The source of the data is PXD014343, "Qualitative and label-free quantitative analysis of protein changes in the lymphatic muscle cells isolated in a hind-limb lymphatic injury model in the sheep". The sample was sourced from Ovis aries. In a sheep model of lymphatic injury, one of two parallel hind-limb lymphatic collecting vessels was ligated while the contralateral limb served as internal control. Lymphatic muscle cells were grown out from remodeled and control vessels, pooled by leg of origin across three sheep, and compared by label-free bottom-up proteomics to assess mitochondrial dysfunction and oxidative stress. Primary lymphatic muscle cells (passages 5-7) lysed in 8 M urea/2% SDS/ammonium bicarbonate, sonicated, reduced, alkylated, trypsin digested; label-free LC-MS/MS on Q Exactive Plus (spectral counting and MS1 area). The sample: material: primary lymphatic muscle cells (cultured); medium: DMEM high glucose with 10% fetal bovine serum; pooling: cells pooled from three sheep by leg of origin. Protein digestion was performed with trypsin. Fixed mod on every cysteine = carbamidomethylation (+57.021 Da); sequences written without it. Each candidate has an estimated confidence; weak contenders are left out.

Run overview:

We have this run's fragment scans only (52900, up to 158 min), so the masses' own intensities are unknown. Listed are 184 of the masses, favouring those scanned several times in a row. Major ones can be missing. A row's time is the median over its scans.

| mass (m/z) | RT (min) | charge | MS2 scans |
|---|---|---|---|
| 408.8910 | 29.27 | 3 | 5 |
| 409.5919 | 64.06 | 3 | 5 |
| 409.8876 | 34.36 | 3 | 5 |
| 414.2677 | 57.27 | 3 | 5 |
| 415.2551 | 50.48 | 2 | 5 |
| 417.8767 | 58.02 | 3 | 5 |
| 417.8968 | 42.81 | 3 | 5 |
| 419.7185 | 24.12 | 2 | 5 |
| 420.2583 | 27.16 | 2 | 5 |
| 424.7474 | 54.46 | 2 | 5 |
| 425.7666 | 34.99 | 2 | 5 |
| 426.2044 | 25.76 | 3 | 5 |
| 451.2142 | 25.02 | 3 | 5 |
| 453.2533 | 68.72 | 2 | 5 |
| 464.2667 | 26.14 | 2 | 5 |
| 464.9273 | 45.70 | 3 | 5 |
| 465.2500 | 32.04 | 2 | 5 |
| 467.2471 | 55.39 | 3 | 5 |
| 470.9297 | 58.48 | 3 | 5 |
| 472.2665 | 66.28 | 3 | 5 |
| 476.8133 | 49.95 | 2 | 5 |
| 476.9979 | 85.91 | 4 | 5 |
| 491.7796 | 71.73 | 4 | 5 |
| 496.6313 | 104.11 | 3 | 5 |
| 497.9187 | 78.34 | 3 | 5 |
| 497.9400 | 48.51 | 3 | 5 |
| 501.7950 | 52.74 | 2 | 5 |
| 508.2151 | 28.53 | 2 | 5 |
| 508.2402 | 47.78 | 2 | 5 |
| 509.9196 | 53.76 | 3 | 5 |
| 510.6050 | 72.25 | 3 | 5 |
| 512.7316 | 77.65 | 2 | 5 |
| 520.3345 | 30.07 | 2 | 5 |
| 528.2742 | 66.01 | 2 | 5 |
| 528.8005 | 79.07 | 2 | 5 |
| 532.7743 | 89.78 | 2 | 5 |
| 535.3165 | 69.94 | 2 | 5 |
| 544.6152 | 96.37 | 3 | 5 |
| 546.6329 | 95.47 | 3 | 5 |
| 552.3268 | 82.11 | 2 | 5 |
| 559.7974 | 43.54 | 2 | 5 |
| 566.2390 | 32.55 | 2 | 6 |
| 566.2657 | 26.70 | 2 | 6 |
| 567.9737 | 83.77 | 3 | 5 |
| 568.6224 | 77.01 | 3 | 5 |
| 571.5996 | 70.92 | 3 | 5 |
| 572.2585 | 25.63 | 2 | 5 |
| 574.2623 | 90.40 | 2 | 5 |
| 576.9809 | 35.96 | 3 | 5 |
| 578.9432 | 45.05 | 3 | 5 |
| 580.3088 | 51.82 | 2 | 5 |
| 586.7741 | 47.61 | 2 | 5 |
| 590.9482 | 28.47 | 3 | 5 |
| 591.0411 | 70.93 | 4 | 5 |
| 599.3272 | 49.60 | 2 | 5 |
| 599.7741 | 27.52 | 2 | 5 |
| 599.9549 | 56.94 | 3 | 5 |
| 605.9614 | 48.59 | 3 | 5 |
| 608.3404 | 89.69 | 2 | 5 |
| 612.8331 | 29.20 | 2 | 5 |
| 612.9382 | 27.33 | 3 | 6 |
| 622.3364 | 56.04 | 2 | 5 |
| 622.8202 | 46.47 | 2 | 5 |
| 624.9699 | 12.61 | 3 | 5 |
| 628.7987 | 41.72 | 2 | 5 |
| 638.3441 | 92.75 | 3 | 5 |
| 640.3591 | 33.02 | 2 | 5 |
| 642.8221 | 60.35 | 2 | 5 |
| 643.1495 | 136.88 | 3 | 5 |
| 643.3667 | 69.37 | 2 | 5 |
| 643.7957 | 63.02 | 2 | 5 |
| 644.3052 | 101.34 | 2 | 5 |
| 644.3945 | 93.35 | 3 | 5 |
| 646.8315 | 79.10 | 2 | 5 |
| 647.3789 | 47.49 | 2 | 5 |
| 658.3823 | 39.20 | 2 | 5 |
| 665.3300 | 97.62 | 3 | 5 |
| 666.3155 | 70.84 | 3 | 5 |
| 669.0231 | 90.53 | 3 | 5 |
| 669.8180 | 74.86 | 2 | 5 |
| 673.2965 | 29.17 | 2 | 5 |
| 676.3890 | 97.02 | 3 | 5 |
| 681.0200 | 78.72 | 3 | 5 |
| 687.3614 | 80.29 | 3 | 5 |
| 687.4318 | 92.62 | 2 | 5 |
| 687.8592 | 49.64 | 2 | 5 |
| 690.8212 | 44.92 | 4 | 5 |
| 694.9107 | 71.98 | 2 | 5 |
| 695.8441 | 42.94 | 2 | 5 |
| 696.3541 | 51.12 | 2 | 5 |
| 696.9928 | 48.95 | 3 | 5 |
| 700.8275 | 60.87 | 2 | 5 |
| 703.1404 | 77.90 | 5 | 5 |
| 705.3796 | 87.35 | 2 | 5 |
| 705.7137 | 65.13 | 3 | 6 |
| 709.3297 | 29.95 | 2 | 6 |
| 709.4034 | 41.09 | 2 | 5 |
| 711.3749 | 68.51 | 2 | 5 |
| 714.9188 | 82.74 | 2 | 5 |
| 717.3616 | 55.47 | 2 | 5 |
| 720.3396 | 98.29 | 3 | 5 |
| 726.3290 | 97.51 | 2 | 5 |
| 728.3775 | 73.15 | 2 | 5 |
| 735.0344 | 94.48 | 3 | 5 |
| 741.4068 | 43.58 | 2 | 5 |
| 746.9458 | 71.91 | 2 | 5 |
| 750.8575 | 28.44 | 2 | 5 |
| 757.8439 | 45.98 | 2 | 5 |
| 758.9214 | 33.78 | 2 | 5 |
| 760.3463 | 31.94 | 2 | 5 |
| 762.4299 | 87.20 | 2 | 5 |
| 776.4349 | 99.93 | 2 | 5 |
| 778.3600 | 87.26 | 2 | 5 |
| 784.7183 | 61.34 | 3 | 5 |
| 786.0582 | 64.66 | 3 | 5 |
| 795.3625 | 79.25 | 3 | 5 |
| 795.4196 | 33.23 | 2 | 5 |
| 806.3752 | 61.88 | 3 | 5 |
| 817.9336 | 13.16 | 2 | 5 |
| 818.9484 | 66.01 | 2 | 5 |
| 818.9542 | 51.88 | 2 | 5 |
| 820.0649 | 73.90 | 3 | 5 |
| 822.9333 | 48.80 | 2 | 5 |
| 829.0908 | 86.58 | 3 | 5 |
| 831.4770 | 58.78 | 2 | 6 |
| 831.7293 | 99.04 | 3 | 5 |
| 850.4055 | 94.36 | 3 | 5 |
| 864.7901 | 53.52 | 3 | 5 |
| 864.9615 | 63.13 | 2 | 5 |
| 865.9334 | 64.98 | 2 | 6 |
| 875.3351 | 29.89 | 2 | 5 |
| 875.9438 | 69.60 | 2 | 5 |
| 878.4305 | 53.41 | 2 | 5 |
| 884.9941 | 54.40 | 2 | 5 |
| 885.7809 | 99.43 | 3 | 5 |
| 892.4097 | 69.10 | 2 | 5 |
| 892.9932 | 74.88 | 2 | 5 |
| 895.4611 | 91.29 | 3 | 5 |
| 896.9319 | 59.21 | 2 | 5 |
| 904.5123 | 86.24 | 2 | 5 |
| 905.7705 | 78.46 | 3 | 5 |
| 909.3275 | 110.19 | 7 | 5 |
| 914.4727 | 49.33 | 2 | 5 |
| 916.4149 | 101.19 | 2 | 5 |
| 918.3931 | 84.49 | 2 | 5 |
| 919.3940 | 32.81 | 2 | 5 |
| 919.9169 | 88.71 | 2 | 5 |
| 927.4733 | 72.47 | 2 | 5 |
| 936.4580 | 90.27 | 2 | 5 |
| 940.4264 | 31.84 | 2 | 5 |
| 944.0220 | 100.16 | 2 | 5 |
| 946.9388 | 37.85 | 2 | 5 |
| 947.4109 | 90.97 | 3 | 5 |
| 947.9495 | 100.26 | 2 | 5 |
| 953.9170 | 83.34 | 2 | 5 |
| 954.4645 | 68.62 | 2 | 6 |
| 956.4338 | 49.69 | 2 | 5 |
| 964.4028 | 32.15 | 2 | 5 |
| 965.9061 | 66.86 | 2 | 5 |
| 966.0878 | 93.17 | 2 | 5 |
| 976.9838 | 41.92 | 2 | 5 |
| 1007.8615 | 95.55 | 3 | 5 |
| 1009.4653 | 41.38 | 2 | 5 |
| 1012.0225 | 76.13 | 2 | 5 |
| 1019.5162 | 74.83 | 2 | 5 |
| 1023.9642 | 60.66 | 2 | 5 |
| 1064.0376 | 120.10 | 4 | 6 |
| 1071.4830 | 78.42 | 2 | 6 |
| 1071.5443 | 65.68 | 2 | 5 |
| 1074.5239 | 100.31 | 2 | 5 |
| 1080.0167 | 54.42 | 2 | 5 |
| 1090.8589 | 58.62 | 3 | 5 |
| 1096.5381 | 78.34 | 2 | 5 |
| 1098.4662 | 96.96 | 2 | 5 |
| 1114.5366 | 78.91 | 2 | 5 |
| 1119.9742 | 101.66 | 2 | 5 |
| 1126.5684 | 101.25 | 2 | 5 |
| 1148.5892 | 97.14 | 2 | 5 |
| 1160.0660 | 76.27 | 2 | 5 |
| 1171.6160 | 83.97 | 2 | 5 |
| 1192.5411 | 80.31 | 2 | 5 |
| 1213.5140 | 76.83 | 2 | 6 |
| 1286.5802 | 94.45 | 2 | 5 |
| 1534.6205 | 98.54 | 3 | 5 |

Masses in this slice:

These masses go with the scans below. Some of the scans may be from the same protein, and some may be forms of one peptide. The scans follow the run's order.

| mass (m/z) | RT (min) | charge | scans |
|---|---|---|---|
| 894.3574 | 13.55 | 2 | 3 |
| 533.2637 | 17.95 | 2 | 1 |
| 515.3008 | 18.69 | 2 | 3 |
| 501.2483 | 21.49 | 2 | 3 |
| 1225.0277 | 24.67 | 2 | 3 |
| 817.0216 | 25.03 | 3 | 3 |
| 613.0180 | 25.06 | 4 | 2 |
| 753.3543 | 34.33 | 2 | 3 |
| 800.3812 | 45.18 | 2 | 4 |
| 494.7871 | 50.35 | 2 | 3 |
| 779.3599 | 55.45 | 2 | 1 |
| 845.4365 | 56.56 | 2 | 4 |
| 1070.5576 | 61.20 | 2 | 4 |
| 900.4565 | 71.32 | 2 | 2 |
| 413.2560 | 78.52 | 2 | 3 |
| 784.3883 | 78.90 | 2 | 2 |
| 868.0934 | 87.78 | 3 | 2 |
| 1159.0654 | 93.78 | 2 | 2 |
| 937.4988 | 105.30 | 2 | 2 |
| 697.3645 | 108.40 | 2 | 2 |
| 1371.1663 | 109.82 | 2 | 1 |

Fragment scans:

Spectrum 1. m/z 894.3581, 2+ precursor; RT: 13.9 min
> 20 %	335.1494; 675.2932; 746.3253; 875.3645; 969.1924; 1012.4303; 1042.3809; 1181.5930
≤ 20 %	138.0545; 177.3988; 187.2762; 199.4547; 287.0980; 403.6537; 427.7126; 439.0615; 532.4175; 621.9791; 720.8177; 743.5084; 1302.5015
Matched peaks: {"y2 +CR": 335.1494, "y6": 675.2932, "y7 +A": 746.3253, "y8 +E": 875.3645, "y9 +H": 1012.4303, "b3 +DGN": 287.0980, "b9": 1042.3809}
Peptide: DGNVTCEHEAPGADCR
Est. probability: 90%
Protein: Fascin (JEQ12_012747, A0A6P7DHG0)

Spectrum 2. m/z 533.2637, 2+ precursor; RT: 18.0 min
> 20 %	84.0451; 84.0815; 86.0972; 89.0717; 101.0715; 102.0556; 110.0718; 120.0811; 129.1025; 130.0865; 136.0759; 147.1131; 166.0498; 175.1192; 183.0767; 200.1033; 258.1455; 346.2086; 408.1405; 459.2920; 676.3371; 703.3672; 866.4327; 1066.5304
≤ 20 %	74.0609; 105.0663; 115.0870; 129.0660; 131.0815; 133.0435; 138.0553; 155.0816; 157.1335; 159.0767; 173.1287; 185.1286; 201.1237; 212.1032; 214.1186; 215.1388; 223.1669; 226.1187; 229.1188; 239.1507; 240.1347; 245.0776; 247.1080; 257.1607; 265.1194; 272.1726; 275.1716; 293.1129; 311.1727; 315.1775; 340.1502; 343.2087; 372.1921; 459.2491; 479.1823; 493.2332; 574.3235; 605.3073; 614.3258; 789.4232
Matched peaks: {"y1 +K": 147.1131, "y2 +Q": 275.1716, "y3 +A": 346.2086, "y4 +I": 459.2920, "y5 +D": 574.3235, "y6 +E": 703.3672, "y7 +Y": 866.4327, "b2 +AQ": 200.1033, "y1-H2O": 129.1025, "y1-NH3": 130.0865, "y2-H2O": 257.1607, "y2-NH3": 258.1455, "b2-NH3": 183.0767, "internal YED": 408.1405, "imm(E-H2O)": 84.0451, "imm(K-NH3)": 84.0815, "imm(L/I)": 86.0972, "imm(Q)": 101.0715, "imm(E)": 102.0556, "imm(Y)": 136.0759}
Peptide: AQYEDIAQK
Est. probability: 98%
Protein: Keratin, type II cytoskeletal 1 (KRT1, P04264, Homo sapiens) (or a close relative), a common contaminant

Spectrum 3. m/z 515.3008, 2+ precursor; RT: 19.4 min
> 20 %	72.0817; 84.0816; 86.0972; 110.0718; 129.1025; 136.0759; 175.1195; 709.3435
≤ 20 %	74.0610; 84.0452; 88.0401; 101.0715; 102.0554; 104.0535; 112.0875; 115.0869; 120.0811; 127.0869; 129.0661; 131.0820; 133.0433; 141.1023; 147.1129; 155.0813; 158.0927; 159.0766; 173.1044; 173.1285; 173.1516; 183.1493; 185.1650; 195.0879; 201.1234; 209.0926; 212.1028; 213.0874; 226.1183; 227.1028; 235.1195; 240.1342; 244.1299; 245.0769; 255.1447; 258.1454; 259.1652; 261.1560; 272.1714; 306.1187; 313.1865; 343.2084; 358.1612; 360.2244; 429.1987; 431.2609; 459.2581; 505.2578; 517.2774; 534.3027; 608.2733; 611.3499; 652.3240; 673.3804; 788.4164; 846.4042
Matched peaks: {"y1 +K": 147.1129, "y2 +N": 261.1560, "y3 +V": 360.2244, "y4 +A": 431.2609, "y7 +DEL": 788.4164, "y1-H2O": 129.1025, "y2-NH3": 244.1299, "b4-NH3++": 235.1195, "internal DEL": 358.1612, "internal DELA": 429.1987, "imm(V)": 72.0817, "imm(E-H2O)": 84.0452, "imm(K-NH3)": 84.0816, "imm(L/I)": 86.0972, "imm(D)": 88.0401, "imm(E)": 102.0554}
Peptide: LKDELAVNK
Est. probability: 99%
Protein: B-cell receptor-associated protein (JEQ12_020208, A0A835ZG35)

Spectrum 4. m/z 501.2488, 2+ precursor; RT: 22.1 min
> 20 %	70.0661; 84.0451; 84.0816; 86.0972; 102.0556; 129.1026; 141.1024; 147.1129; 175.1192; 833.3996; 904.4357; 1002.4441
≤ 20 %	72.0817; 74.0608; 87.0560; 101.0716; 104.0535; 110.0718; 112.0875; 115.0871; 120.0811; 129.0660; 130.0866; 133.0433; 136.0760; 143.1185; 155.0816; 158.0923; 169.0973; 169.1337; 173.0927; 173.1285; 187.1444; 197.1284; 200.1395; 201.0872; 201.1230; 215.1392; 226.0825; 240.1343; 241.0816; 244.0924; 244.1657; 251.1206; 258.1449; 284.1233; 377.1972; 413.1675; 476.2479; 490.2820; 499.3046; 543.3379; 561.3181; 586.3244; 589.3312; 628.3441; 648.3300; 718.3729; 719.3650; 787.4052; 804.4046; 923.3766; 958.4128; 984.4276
Matched peaks: {"y1 +R": 175.1192, "y4 +SVD": 476.2479, "y5 +I": 589.3312, "y6 +E": 718.3729, "y7 +D": 833.3996, "y8 +A": 904.4357, "b2 +PA": 169.0973, "b3 +D": 284.1233, "b4 +E": 413.1675, "y1-NH3": 158.0923, "a2": 141.1024, "imm(P)": 70.0661, "imm(V)": 72.0817, "imm(E-H2O)": 84.0451, "imm(L/I)": 86.0972, "imm(E)": 102.0556, "imm(R-NH3)": 112.0875}
Peptide: PADEISVDR
Est. probability: 99%
Protein: Fascin (JEQ12_012747, A0A6P7DHG0)

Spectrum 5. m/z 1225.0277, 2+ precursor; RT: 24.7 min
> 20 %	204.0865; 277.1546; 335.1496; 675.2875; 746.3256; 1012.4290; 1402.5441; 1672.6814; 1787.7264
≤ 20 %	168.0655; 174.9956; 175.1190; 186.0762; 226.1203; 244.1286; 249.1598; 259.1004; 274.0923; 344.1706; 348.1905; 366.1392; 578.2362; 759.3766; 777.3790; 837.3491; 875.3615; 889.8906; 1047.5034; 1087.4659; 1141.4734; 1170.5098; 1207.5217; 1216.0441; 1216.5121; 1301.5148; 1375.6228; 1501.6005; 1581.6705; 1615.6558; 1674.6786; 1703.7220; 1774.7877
Against scan 1, this peptide measures about 661.34 Da heavier. Shared peaks include scan 1's y2, y6, y7, y8 and y9. Shifted by that mass: that scan's b9 to 1703.7220 (b15 here).
Matched peaks: {"y1 +R": 175.1190, "y2 +C": 335.1496, "y5 +GAD": 578.2362, "y6 +P": 675.2875, "y7 +A": 746.3256, "y8 +E": 875.3615, "y9 +H": 1012.4290, "y10 +E": 1141.4734, "y11 +C": 1301.5148, "y12 +T": 1402.5441, "y13 +V": 1501.6005, "y14 +N": 1615.6558, "y15 +G": 1672.6814, "y16 +D": 1787.7264, "b2 +YL": 277.1546, "b3 +A": 348.1905, "b7": 777.3790, "b10 +GNV": 1047.5034, "b15": 1703.7220, "b16 +A": 1774.7877, "b7-H2O": 759.3766, "a2": 249.1598, "parent-NH3++": 1216.5121, "internal APG": 226.1203, "internal DK": 244.1286}
Peptide: YLAADKDGNVTCEHEAPGADCR
Est. probability: 99%
Protein: Fascin (JEQ12_012747, A0A6P7DHG0)

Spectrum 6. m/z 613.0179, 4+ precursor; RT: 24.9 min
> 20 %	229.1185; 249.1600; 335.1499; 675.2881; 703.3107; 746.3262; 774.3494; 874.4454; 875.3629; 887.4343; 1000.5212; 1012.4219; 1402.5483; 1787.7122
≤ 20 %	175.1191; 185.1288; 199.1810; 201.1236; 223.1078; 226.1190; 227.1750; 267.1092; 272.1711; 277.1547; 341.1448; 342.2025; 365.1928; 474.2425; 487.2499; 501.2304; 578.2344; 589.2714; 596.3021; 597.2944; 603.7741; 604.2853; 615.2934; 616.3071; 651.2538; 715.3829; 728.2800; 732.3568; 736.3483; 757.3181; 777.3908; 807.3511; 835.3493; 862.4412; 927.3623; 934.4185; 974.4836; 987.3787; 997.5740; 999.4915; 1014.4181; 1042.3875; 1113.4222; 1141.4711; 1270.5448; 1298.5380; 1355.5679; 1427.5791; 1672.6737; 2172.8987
The same neutral mass as scan 5, in a different charge state and at about the same time. Recurring here: that scan's y6, y7, y8, y9, y10, y12, y15 and y16.
Matched peaks: {"y1 +R": 175.1191, "y2 +C": 335.1499, "y5 +GAD": 578.2344, "y6 +P": 675.2881, "y7 +A": 746.3262, "y8 +E": 875.3629, "y9 +H": 1012.4219, "y10 +E": 1141.4711, "y11++ +C": 651.2538, "y12 +T": 1402.5483, "y15 +GNV": 1672.6737, "y16 +D": 1787.7122, "y20": 2172.8987, "b2 +YL": 277.1547, "a2": 249.1600, "internal LA": 185.1288, "internal VT": 201.1236, "internal APG": 226.1190, "internal EH": 267.1092, "internal PGAD": 341.1448}
Peptide: YLAADKDGNVTCEHEAPGADCR
Est. probability: 99%
Protein: Fascin (JEQ12_012747, A0A6P7DHG0)

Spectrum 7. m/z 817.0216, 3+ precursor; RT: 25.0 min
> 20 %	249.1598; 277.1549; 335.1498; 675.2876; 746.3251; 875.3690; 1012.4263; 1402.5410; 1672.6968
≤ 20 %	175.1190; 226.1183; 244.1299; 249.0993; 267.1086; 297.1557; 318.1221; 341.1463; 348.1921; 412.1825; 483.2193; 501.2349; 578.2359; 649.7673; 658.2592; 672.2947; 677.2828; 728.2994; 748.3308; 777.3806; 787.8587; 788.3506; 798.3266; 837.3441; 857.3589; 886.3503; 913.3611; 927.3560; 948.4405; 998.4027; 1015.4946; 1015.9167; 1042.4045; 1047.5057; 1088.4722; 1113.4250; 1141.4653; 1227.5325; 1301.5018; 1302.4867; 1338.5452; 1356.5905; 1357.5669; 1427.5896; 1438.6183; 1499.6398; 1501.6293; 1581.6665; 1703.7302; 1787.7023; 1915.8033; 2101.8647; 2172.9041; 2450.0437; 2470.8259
The same neutral mass as scan 6, in a different charge state and at about the same time. The peaks in common include scan 6's y6, y7, y8, y9, y10, y12, y16 and y20.
Matched peaks: {"y1 +R": 175.1190, "y2 +C": 335.1498, "y5 +GAD": 578.2359, "y6 +P": 675.2876, "y7 +A": 746.3251, "y8 +E": 875.3690, "y9 +H": 1012.4263, "y10 +E": 1141.4653, "y11 +C": 1301.5018, "y12 +T": 1402.5410, "y13 +V": 1501.6293, "y16 +DGN": 1787.7023, "y17 +K": 1915.8033, "y18++ +D": 1015.9167, "y19 +A": 2101.8647, "y20 +A": 2172.9041, "b2 +YL": 277.1549, "b3 +A": 348.1921, "b7": 777.3806, "b9 +GN": 948.4405, "b10 +V": 1047.5057, "b15": 1703.7302, "y2-NH3": 318.1221, "y6-NH3": 658.2592, "y8-H2O": 857.3589, "a2": 249.1598, "internal APG": 226.1183, "internal DK": 244.1299, "internal EH-H2O": 249.0993, "internal EH": 267.1086, "internal APGA": 297.1557, "internal PGAD": 341.1463}
Peptide: YLAADKDGNVTCEHEAPGADCR
Est. probability: 99%
Protein: Fascin (JEQ12_012747, A0A6P7DHG0)

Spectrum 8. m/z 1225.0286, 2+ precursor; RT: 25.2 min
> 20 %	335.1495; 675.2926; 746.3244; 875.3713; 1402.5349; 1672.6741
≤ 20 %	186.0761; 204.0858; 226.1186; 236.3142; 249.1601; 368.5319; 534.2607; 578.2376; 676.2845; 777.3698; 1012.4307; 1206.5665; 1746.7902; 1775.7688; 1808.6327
Same neutral mass as scan 6, in a different charge state and at about the same time. Recurring here: that scan's y2, y5, y6, y7, y8, y9, y12 and y15.
Matched peaks: {"y2 +CR": 335.1495, "y5 +GAD": 578.2376, "y6 +P": 675.2926, "y7 +A": 746.3244, "y8 +E": 875.3713, "y9 +H": 1012.4307, "y12 +TCE": 1402.5349, "y15 +GNV": 1672.6741, "b5": 534.2607, "b7 +KD": 777.3698, "a2": 249.1601, "internal APG": 226.1186}
Peptide: YLAADKDGNVTCEHEAPGADCR
Est. probability: 90%
Protein: Fascin (JEQ12_012747, A0A6P7DHG0)

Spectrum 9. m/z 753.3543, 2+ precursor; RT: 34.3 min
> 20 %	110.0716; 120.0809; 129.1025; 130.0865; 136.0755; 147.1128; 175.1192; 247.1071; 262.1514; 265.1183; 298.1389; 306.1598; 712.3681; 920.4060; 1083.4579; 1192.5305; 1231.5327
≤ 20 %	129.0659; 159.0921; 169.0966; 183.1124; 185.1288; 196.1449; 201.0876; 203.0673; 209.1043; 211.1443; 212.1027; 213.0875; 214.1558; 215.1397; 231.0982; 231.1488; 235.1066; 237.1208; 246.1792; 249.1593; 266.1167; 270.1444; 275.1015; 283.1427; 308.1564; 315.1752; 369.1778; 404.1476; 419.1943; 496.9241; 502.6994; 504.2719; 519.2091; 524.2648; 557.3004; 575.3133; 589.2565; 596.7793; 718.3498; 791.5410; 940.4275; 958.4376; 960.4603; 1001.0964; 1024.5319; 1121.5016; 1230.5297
Matched peaks: {"y1 +R": 175.1192, "y2 +S": 262.1514, "y6": 718.3498, "y8 +SD": 920.4060, "y9 +Y": 1083.4579, "y10 +F": 1230.5297, "imm(F)": 120.0809, "imm(Y)": 136.0755, "y10 isotope": 1231.5327}
Peptide: KFFYSDQNVDSR
Est. probability: 99%
Protein: Talin 1 (TLN1, A0AC11B6Y6)

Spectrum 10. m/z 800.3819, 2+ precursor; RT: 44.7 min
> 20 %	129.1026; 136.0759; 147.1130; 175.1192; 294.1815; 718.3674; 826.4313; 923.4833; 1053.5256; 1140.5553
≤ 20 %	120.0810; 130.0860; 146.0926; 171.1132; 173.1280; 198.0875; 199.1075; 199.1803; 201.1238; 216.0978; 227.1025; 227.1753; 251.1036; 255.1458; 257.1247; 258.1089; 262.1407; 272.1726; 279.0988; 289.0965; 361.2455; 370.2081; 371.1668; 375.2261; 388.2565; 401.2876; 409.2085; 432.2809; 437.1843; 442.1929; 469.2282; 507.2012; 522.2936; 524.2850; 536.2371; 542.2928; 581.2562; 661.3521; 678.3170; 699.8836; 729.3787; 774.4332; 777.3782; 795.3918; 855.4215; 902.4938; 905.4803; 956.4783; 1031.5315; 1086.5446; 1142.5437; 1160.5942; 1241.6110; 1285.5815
Matched peaks: {"y1 +R": 175.1192, "y2 +P": 272.1726, "y5 +PYW": 718.3674, "y6 +H": 855.4215, "y7 +T": 956.4783, "y8 +P": 1053.5256, "y9 +S": 1140.5553, "y10 +T": 1241.6110, "y11++ +N": 678.3170, "y2-NH3": 255.1458, "b2-H2O": 227.1025, "b4-H2O": 442.1929, "imm(Y)": 136.0759}
Peptide: [Acetyl]-TTNTSPTHPYWPR
Est. probability: 99%
Protein: Uncharacterized protein (LOC101102976, A0AC11AWY9)

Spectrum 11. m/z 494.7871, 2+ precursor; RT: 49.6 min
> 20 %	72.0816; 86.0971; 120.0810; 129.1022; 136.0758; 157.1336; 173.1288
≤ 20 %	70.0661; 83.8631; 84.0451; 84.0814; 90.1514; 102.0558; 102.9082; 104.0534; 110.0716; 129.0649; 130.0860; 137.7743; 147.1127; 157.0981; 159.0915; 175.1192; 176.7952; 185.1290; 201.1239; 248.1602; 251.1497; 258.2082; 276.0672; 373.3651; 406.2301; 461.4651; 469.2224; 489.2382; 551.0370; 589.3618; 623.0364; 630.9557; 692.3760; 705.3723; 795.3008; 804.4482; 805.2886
Matched peaks: {"y1 +K": 147.1127, "y2 +T": 248.1602, "y4 +SA": 406.2301, "y8": 804.4482, "b2 +AL": 185.1290, "y1-H2O": 129.1022, "y1-NH3": 130.0860, "a2": 157.1336, "imm(K-NH3)": 84.0814, "imm(L/I)": 86.0971}
Peptide: ALGDLISATK
Est. probability: 65%
Protein: Talin 1 (TLN1, A0AC11B6Y6), if the peptide is right

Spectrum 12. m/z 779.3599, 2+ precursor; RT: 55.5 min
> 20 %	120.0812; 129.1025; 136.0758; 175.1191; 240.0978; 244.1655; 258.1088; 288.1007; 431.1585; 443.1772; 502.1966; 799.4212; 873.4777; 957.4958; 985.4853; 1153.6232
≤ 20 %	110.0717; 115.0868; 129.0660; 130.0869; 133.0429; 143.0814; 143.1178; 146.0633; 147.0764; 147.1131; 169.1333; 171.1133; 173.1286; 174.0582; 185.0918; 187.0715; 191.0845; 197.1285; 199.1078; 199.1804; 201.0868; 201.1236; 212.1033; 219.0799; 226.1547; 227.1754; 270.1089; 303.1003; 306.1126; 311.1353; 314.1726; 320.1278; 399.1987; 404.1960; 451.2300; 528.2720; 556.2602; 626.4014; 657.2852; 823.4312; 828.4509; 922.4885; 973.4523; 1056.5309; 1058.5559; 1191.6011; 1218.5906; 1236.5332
Matched peaks: {"y1 +K": 147.1131, "y2 +P": 244.1655, "y7": 799.4212, "y9 +GE": 985.4853, "y10 +A": 1056.5309, "b1 +[Acetyl]-M": 174.0582, "b2 +E": 303.1003, "b3 +Q": 431.1585, "b4 +A": 502.1966, "y1-H2O": 129.1025, "y1-NH3": 130.0869, "y2-H2O": 226.1547, "a1": 146.0633, "internal AGE-H2O": 240.0978, "internal AGE": 258.1088, "internal PTED": 443.1772, "internal PTEDI": 556.2602}
Peptide: [Acetyl]-MEQAAGEPTEDIPK
Est. probability: 99%
Protein: Sterol-4-alpha-carboxylate 3-dehydrogenase, decarboxylating (JEQ12_020253, A0A6P7DJ26)

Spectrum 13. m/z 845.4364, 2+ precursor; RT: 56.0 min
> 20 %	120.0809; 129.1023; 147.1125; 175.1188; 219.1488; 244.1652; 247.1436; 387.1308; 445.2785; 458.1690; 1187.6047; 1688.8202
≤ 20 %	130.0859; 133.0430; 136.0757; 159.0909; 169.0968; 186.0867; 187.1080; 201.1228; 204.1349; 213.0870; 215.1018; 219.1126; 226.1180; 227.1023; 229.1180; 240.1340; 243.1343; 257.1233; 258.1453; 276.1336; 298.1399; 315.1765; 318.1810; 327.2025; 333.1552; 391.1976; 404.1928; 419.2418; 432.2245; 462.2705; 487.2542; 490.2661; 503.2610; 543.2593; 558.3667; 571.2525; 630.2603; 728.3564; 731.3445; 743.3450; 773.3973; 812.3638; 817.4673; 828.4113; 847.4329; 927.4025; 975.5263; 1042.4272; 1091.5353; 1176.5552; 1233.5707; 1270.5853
Matched peaks: {"y1 +K": 147.1125, "y4 +GLQ": 445.2785, "y5 +I": 558.3667, "y7 +CV": 817.4673, "y9 +SA": 975.5263, "y11 +PD": 1187.6047, "b2 +VF": 247.1436, "b3 +A": 318.1810, "b4 +N": 432.2245, "b5 +A": 503.2610, "y1-H2O": 129.1023, "y1-NH3": 130.0859, "y2-NH3": 258.1453, "a2": 219.1488, "internal ANA": 257.1233, "internal FAN": 333.1552, "internal FANA": 404.1928, "imm(F)": 120.0809, "imm(C(cam))": 133.0430}
Peptide: VFANAPDSACVIGLQK
Est. probability: 99%
Protein: Phosphofructokinase, liver type (PFKL, A0AC11BK59)

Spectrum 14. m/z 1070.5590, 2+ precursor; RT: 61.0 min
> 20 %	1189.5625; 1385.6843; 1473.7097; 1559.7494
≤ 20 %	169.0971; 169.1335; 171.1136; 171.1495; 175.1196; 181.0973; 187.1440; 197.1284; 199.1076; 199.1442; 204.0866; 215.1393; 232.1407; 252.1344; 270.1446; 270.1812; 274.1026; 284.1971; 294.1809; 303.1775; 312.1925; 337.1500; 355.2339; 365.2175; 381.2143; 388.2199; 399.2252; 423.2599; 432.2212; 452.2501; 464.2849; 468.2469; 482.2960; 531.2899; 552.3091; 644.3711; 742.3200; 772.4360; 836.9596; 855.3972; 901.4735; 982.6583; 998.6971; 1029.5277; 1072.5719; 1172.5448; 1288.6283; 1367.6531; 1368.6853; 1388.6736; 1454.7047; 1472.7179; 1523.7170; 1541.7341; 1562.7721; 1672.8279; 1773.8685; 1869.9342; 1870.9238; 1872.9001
Matched peaks: {"y1 +R": 175.1196, "y2 +G": 232.1407, "y3 +A": 303.1775, "y4 +E": 432.2212, "y5 +V": 531.2899, "y6 +L": 644.3711, "y7 +Q": 772.4360, "y8 +E": 901.4735, "y9 +Q": 1029.5277, "y10 +C": 1189.5625, "y11 +V": 1288.6283, "y12 +P": 1385.6843, "y13 +S": 1472.7179, "y14 +S": 1559.7494, "y15 +I": 1672.8279, "y16 +T": 1773.8685, "y17 +P": 1870.9238, "b2 +VV": 199.1442, "b3 +A": 270.1812, "b13": 1368.6853, "y10-NH3": 1172.5448, "y13-H2O": 1454.7047, "y14-H2O": 1541.7341, "a2": 171.1495, "internal AP": 169.0971, "internal PV-CO": 169.1335, "internal VA": 171.1136, "internal PT-H2O": 181.0973, "internal TI-CO": 187.1440, "internal PV": 197.1284, "internal PT": 199.1076, "internal TI": 215.1393, "internal APT-H2O": 252.1344, "internal APT": 270.1446, "internal PTI-H2O": 294.1809, "internal PTI": 312.1925, "internal PTIS": 399.2252, "internal PVCQEQ": 742.3200, "y13 isotope": 1473.7097}
Peptide: VVAPTISSPVCQEQLVEAGR
Est. probability: 99%
Protein: Talin 1 (TLN1, A0AC11B6Y6)

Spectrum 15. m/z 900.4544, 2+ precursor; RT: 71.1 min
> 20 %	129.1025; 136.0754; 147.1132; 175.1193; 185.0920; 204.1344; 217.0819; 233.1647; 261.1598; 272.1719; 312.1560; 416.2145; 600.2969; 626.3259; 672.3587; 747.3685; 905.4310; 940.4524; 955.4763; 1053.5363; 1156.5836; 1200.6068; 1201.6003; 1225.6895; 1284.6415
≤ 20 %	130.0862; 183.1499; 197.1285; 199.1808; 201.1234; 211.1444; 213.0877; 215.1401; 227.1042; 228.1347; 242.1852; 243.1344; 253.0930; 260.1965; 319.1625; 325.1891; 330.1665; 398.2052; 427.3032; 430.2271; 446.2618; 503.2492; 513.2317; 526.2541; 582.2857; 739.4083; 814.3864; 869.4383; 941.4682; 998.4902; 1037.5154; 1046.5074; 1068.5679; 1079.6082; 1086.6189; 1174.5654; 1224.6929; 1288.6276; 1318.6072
Matched peaks: {"y1 +K": 147.1132, "y2 +G": 204.1344, "y3 +D": 319.1625, "y4 +P": 416.2145, "y5 +S": 503.2492, "y6 +P": 600.2969, "y7 +F": 747.3685, "y10 +GEL": 1046.5074, "y11 +Q": 1174.5654, "b2 +FL": 261.1598, "b5 +LDH": 626.3259, "b8 +QGE": 940.4524, "b9 +L": 1053.5363, "b10 +F": 1200.6068, "y1-H2O": 129.1025, "y1-NH3": 130.0862, "y4-H2O": 398.2052, "y6-H2O": 582.2857, "a2": 233.1647, "b10 isotope": 1201.6003}
Peptide: FLLDHQGELFPSPDGK
Est. probability: 99%
Protein: Rho GTPase activating protein 1 (ARHGAP1, A0AC11CIX0)

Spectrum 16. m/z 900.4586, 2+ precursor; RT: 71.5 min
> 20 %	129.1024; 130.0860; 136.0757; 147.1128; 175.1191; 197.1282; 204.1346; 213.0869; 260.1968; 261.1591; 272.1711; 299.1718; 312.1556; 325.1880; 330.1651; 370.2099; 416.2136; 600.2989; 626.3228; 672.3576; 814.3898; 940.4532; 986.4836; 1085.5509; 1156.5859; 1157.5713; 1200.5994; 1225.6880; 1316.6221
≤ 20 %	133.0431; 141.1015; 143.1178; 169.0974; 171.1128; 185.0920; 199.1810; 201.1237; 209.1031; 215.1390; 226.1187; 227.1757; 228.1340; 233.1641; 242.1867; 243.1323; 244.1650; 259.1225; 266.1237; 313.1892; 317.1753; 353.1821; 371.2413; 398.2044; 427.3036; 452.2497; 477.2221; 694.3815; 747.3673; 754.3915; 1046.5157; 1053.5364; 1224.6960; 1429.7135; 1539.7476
The same precursor as scan 15 and at about the same time. Recurring here: scan 15's b9, b10, y1, y2, y4, y6, y7 and y10.
Matched peaks: {"y1 +K": 147.1128, "y2 +G": 204.1346, "y4 +PD": 416.2136, "y6 +PS": 600.2989, "y7 +F": 747.3673, "y10 +GEL": 1046.5157, "y14": 1539.7476, "b2 +FL": 261.1591, "b6": 754.3915, "b8 +GE": 940.4532, "b9 +L": 1053.5364, "b10 +F": 1200.5994, "y1-H2O": 129.1024, "y1-NH3": 130.0860, "y4-H2O": 398.2044, "a2": 233.1641}
Peptide: FLLDHQGELFPSPDGK
Est. probability: 90%
Protein: Rho GTPase activating protein 1 (ARHGAP1, A0AC11CIX0)

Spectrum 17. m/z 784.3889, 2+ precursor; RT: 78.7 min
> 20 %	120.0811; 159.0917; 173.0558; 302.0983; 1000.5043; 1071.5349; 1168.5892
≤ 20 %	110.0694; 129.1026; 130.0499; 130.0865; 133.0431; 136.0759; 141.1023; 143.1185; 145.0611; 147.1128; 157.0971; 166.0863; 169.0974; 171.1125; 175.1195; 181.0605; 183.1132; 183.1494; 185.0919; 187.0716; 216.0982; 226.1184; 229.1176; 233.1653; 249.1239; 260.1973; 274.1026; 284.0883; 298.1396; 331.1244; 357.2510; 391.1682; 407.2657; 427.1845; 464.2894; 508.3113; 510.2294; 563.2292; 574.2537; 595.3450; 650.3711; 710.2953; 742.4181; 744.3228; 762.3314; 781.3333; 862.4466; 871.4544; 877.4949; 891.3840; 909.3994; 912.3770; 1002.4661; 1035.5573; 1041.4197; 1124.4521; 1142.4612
Matched peaks: {"y1 +K": 147.1128, "y2 +I": 260.1973, "y3 +F": 407.2657, "y4 +G": 464.2894, "y5 +W": 650.3711, "y8 +GGL": 877.4949, "y10 +SA": 1035.5573, "b2 +SQ": 216.0982, "b3 +D": 331.1244, "y1-H2O": 129.1026, "y1-NH3": 130.0865, "imm(F)": 120.0811, "imm(W)": 159.0917}
Peptide: SQDEASAGGLWGFIK selected as M+2
Est. probability: 99%
Protein: Multiple epidermal growth factor-like domains protein 10 (JEQ12_016555, A0A836D5H5)

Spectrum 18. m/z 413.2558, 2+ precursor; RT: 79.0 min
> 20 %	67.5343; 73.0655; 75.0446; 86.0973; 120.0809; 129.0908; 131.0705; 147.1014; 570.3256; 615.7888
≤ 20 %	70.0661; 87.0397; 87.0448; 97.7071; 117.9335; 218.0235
Matched peaks: {"y5": 570.3256, "imm(P)": 70.0661}
Peptide: RVPAVQR
Est. probability: 60%
Protein: Capicua transcriptional repressor (CIC, A0AC11D8I8), if the peptide is right

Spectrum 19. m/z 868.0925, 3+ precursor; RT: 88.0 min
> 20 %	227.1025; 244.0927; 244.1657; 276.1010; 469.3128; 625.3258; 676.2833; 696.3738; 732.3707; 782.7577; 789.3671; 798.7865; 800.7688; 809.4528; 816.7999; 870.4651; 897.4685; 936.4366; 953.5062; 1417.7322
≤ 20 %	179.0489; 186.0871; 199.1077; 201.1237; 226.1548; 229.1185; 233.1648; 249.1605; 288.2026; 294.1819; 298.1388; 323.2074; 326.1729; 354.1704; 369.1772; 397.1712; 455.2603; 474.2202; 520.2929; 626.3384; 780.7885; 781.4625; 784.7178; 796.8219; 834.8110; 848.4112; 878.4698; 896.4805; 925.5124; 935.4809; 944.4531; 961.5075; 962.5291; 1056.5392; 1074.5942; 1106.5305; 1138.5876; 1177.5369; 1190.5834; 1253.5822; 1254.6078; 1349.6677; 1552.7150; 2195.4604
Matched peaks: {"y2 +PK": 244.1657, "y4 +DD": 474.2202, "y6 +SD": 676.2833, "y7 +L": 789.3671, "y8 +F": 936.4366, "y10 +GL": 1106.5305, "y11 +F": 1253.5822, "y14 +PSD": 1552.7150, "b5": 625.3258, "b6 +A": 696.3738, "b7 +L": 809.4528, "b8 +S": 896.4805, "b9 +G": 953.5062, "b13": 1349.6677, "y2-H2O": 226.1548, "b8-H2O": 878.4698, "b9-H2O": 935.4809, "a7": 781.4625, "a9": 925.5124, "internal PEA": 298.1388, "internal PPSD": 397.1712}
Peptide: ERIPEALSGPPSDFGLFLSDDDPK
Est. probability: 99%
Protein: Talin 1 (TLN1, A0AC11B6Y6)

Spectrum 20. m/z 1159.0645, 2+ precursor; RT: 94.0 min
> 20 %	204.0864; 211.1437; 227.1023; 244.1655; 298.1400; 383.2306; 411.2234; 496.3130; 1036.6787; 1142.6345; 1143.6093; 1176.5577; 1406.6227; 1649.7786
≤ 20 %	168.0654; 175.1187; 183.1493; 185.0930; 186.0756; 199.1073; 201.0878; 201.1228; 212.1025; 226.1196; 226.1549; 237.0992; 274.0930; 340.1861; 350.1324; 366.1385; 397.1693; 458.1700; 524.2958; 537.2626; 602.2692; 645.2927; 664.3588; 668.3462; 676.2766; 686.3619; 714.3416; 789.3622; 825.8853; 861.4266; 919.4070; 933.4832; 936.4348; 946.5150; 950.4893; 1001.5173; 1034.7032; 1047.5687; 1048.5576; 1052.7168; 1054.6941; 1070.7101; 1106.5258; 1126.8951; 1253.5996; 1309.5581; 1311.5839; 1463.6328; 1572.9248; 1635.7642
Against scan 19, the neutral mass is about 285.14 Da lighter. Shared peaks include that scan's y2, y6, y7, y8, y10 and y11. Shifted by that mass: that scan's b5 to 340.1861 (b3 here), b6 to 411.2234 (b4 here).
Matched peaks: {"y2 +PK": 244.1655, "y6": 676.2766, "y7 +L": 789.3622, "y8 +F": 936.4348, "y10 +GL": 1106.5258, "y11 +F": 1253.5996, "y15": 1649.7786, "b2 +IP": 211.1437, "b3 +E": 340.1861, "b4 +A": 411.2234, "y2-H2O": 226.1549, "y8-NH3": 919.4070, "a2": 183.1493, "a4": 383.2306, "internal PEA": 298.1400, "internal SDF": 350.1324, "internal PPSD": 397.1693}
Peptide: IPEALSGPPSDFGLFLSDDDPK
Est. probability: 90%
Protein: Talin 1 (TLN1, A0AC11B6Y6)

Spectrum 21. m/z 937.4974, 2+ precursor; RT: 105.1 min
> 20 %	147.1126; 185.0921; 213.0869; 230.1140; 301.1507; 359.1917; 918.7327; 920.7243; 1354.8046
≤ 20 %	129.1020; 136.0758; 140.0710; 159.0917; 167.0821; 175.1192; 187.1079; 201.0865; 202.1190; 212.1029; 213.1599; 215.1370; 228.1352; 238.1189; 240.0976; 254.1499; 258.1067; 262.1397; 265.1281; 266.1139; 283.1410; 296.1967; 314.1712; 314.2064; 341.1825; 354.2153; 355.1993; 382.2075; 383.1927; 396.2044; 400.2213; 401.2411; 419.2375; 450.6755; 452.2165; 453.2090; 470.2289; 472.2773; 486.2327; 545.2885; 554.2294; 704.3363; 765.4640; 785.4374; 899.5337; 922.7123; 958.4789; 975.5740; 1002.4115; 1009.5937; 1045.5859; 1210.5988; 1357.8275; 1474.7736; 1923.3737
Matched peaks: {"y1 +K": 147.1126, "y2 +D": 262.1397, "y3 +P": 359.1917, "y4 +L": 472.2773, "y7 +AEL": 785.4374, "y9 +FI": 1045.5859, "y13": 1474.7736, "b2 +QT": 230.1140, "b3 +A": 301.1507, "b4 +V": 400.2213, "y1-H2O": 129.1020, "y3-H2O": 341.1825, "b2-H2O": 212.1029, "b2-NH3": 213.0869, "b3-H2O": 283.1410, "b4-H2O": 382.2075, "b4-NH3": 383.1927, "b5-NH3": 470.2289, "a2": 202.1190, "internal VS": 187.1079, "internal AE": 201.0865, "internal IAE": 314.1712}
Peptide: QTAVSVENFIAELLPDK
Est. probability: 99%
Protein: Multiple epidermal growth factor-like domains protein 10 (JEQ12_016555, A0A836D5H5)

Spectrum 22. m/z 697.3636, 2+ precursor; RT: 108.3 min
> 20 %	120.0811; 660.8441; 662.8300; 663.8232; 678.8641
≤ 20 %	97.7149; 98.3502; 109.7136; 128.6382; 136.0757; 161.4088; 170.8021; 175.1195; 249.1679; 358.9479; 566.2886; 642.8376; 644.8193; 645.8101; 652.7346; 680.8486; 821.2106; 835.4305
Matched peaks: -
Peptide: no confident match

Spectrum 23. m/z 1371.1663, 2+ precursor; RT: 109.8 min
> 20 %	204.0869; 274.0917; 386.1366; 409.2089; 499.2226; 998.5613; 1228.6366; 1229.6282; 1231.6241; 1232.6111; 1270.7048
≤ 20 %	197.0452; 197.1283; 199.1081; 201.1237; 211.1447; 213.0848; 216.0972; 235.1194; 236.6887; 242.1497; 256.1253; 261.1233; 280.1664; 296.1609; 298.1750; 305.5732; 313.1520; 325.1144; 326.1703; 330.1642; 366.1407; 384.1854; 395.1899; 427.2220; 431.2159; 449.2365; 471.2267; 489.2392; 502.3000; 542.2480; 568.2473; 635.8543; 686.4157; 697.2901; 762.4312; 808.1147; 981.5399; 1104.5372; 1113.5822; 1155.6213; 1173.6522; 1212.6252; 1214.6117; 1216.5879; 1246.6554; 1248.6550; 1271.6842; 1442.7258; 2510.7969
Matched peaks: {"y4": 502.3000, "y6 +AL": 686.4157, "y9 +PSQ": 998.5613, "y10 +D": 1113.5822, "y11 +D": 1228.6366, "y13 +TL": 1442.7258, "b3 +[Acetyl]-MDP": 386.1366, "b4 +L": 499.2226, "y9-NH3": 981.5399, "b5-H2O": 568.2473, "b6-H2O": 697.2901, "a4": 471.2267, "internal PLS-H2O": 280.1664, "internal PLS": 298.1750, "internal PSQ": 313.1520, "internal DPL": 326.1703, "internal LSE": 330.1642, "internal PSQA": 384.1854}
Peptide: [Acetyl]-MDPLSELQDDLTLDDPSQALNQLK
Est. probability: 90%
Protein: Rho GTPase activating protein 1 (ARHGAP1, A0AC11CIX0)

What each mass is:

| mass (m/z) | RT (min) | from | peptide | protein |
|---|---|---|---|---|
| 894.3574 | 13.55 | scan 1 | DGNVTCEHEAPGADCR | Fascin (A0A6P7DHG0) |
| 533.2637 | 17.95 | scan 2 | AQYEDIAQK | KRT1 of Homo sapiens (or a close relative), a contaminant |
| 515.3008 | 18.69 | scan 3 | LKDELAVNK | B-cell receptor-associated protein (A0A835ZG35) |
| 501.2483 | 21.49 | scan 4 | PADEISVDR | Fascin (A0A6P7DHG0) |
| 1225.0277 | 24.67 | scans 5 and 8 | YLAADKDGNVTCEHEAPGADCR | Fascin (A0A6P7DHG0) |
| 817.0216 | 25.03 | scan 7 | YLAADKDGNVTCEHEAPGADCR | Fascin (A0A6P7DHG0) |
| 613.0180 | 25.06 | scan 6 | YLAADKDGNVTCEHEAPGADCR | Fascin (A0A6P7DHG0) |
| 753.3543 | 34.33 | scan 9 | KFFYSDQNVDSR | TLN1 |
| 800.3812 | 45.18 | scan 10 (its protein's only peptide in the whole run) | [Acetyl]-TTNTSPTHPYWPR | Uncharacterized protein (A0AC11AWY9) (rests on one peptide) |
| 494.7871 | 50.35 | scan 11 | ALGDLISATK (uncertain) | TLN1, if the peptide is right |
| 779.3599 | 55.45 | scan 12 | [Acetyl]-MEQAAGEPTEDIPK | Sterol-4-alpha-carboxylate 3-dehydrogenase, decarboxylating (A0A6P7DJ26) |
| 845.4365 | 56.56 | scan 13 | VFANAPDSACVIGLQK | PFKL |
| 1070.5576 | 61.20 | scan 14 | VVAPTISSPVCQEQLVEAGR | TLN1 |
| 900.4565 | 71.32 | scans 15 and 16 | FLLDHQGELFPSPDGK | ARHGAP1 |
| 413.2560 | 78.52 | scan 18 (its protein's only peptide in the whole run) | RVPAVQR (uncertain) | CIC, if the peptide is right (rests on one peptide) |
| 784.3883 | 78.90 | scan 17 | SQDEASAGGLWGFIK selected as M+2 | Multiple epidermal growth factor-like domains protein 10 (A0A836D5H5) |
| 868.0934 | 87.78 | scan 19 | ERIPEALSGPPSDFGLFLSDDDPK | TLN1 |
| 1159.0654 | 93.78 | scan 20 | IPEALSGPPSDFGLFLSDDDPK | TLN1 |
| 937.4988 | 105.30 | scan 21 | QTAVSVENFIAELLPDK | Multiple epidermal growth factor-like domains protein 10 (A0A836D5H5) |
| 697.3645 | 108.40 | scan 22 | not assigned | - |
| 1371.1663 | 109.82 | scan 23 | [Acetyl]-MDPLSELQDDLTLDDPSQALNQLK | ARHGAP1 |

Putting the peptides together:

- Scans 1, 4, 5, 6, 7 and 8: 3 peptides of Fascin (JEQ12_012747, A0A6P7DHG0). These scans cover residues 69-90 and 159-167 of its 493 residues.
- Scans 9, 14, 19 and 20: 4 peptides of Talin 1 (TLN1, A0AC11B6Y6). These scans cover residues 34-57, 196-207 and 739-758 of its 2558 residues. Scan 11 may belong here too.
- Scans 15, 16 and 23: 2 peptides of Rho GTPase activating protein 1 (ARHGAP1, A0AC11CIX0). These scans cover residues 38-61 and 459-474 of its 476 residues.
- Scans 17 and 21: 2 peptides of Multiple epidermal growth factor-like domains protein 10 (JEQ12_016555, A0A836D5H5). These scans cover residues 1244-1258 and 1366-1382 of its 1485 residues.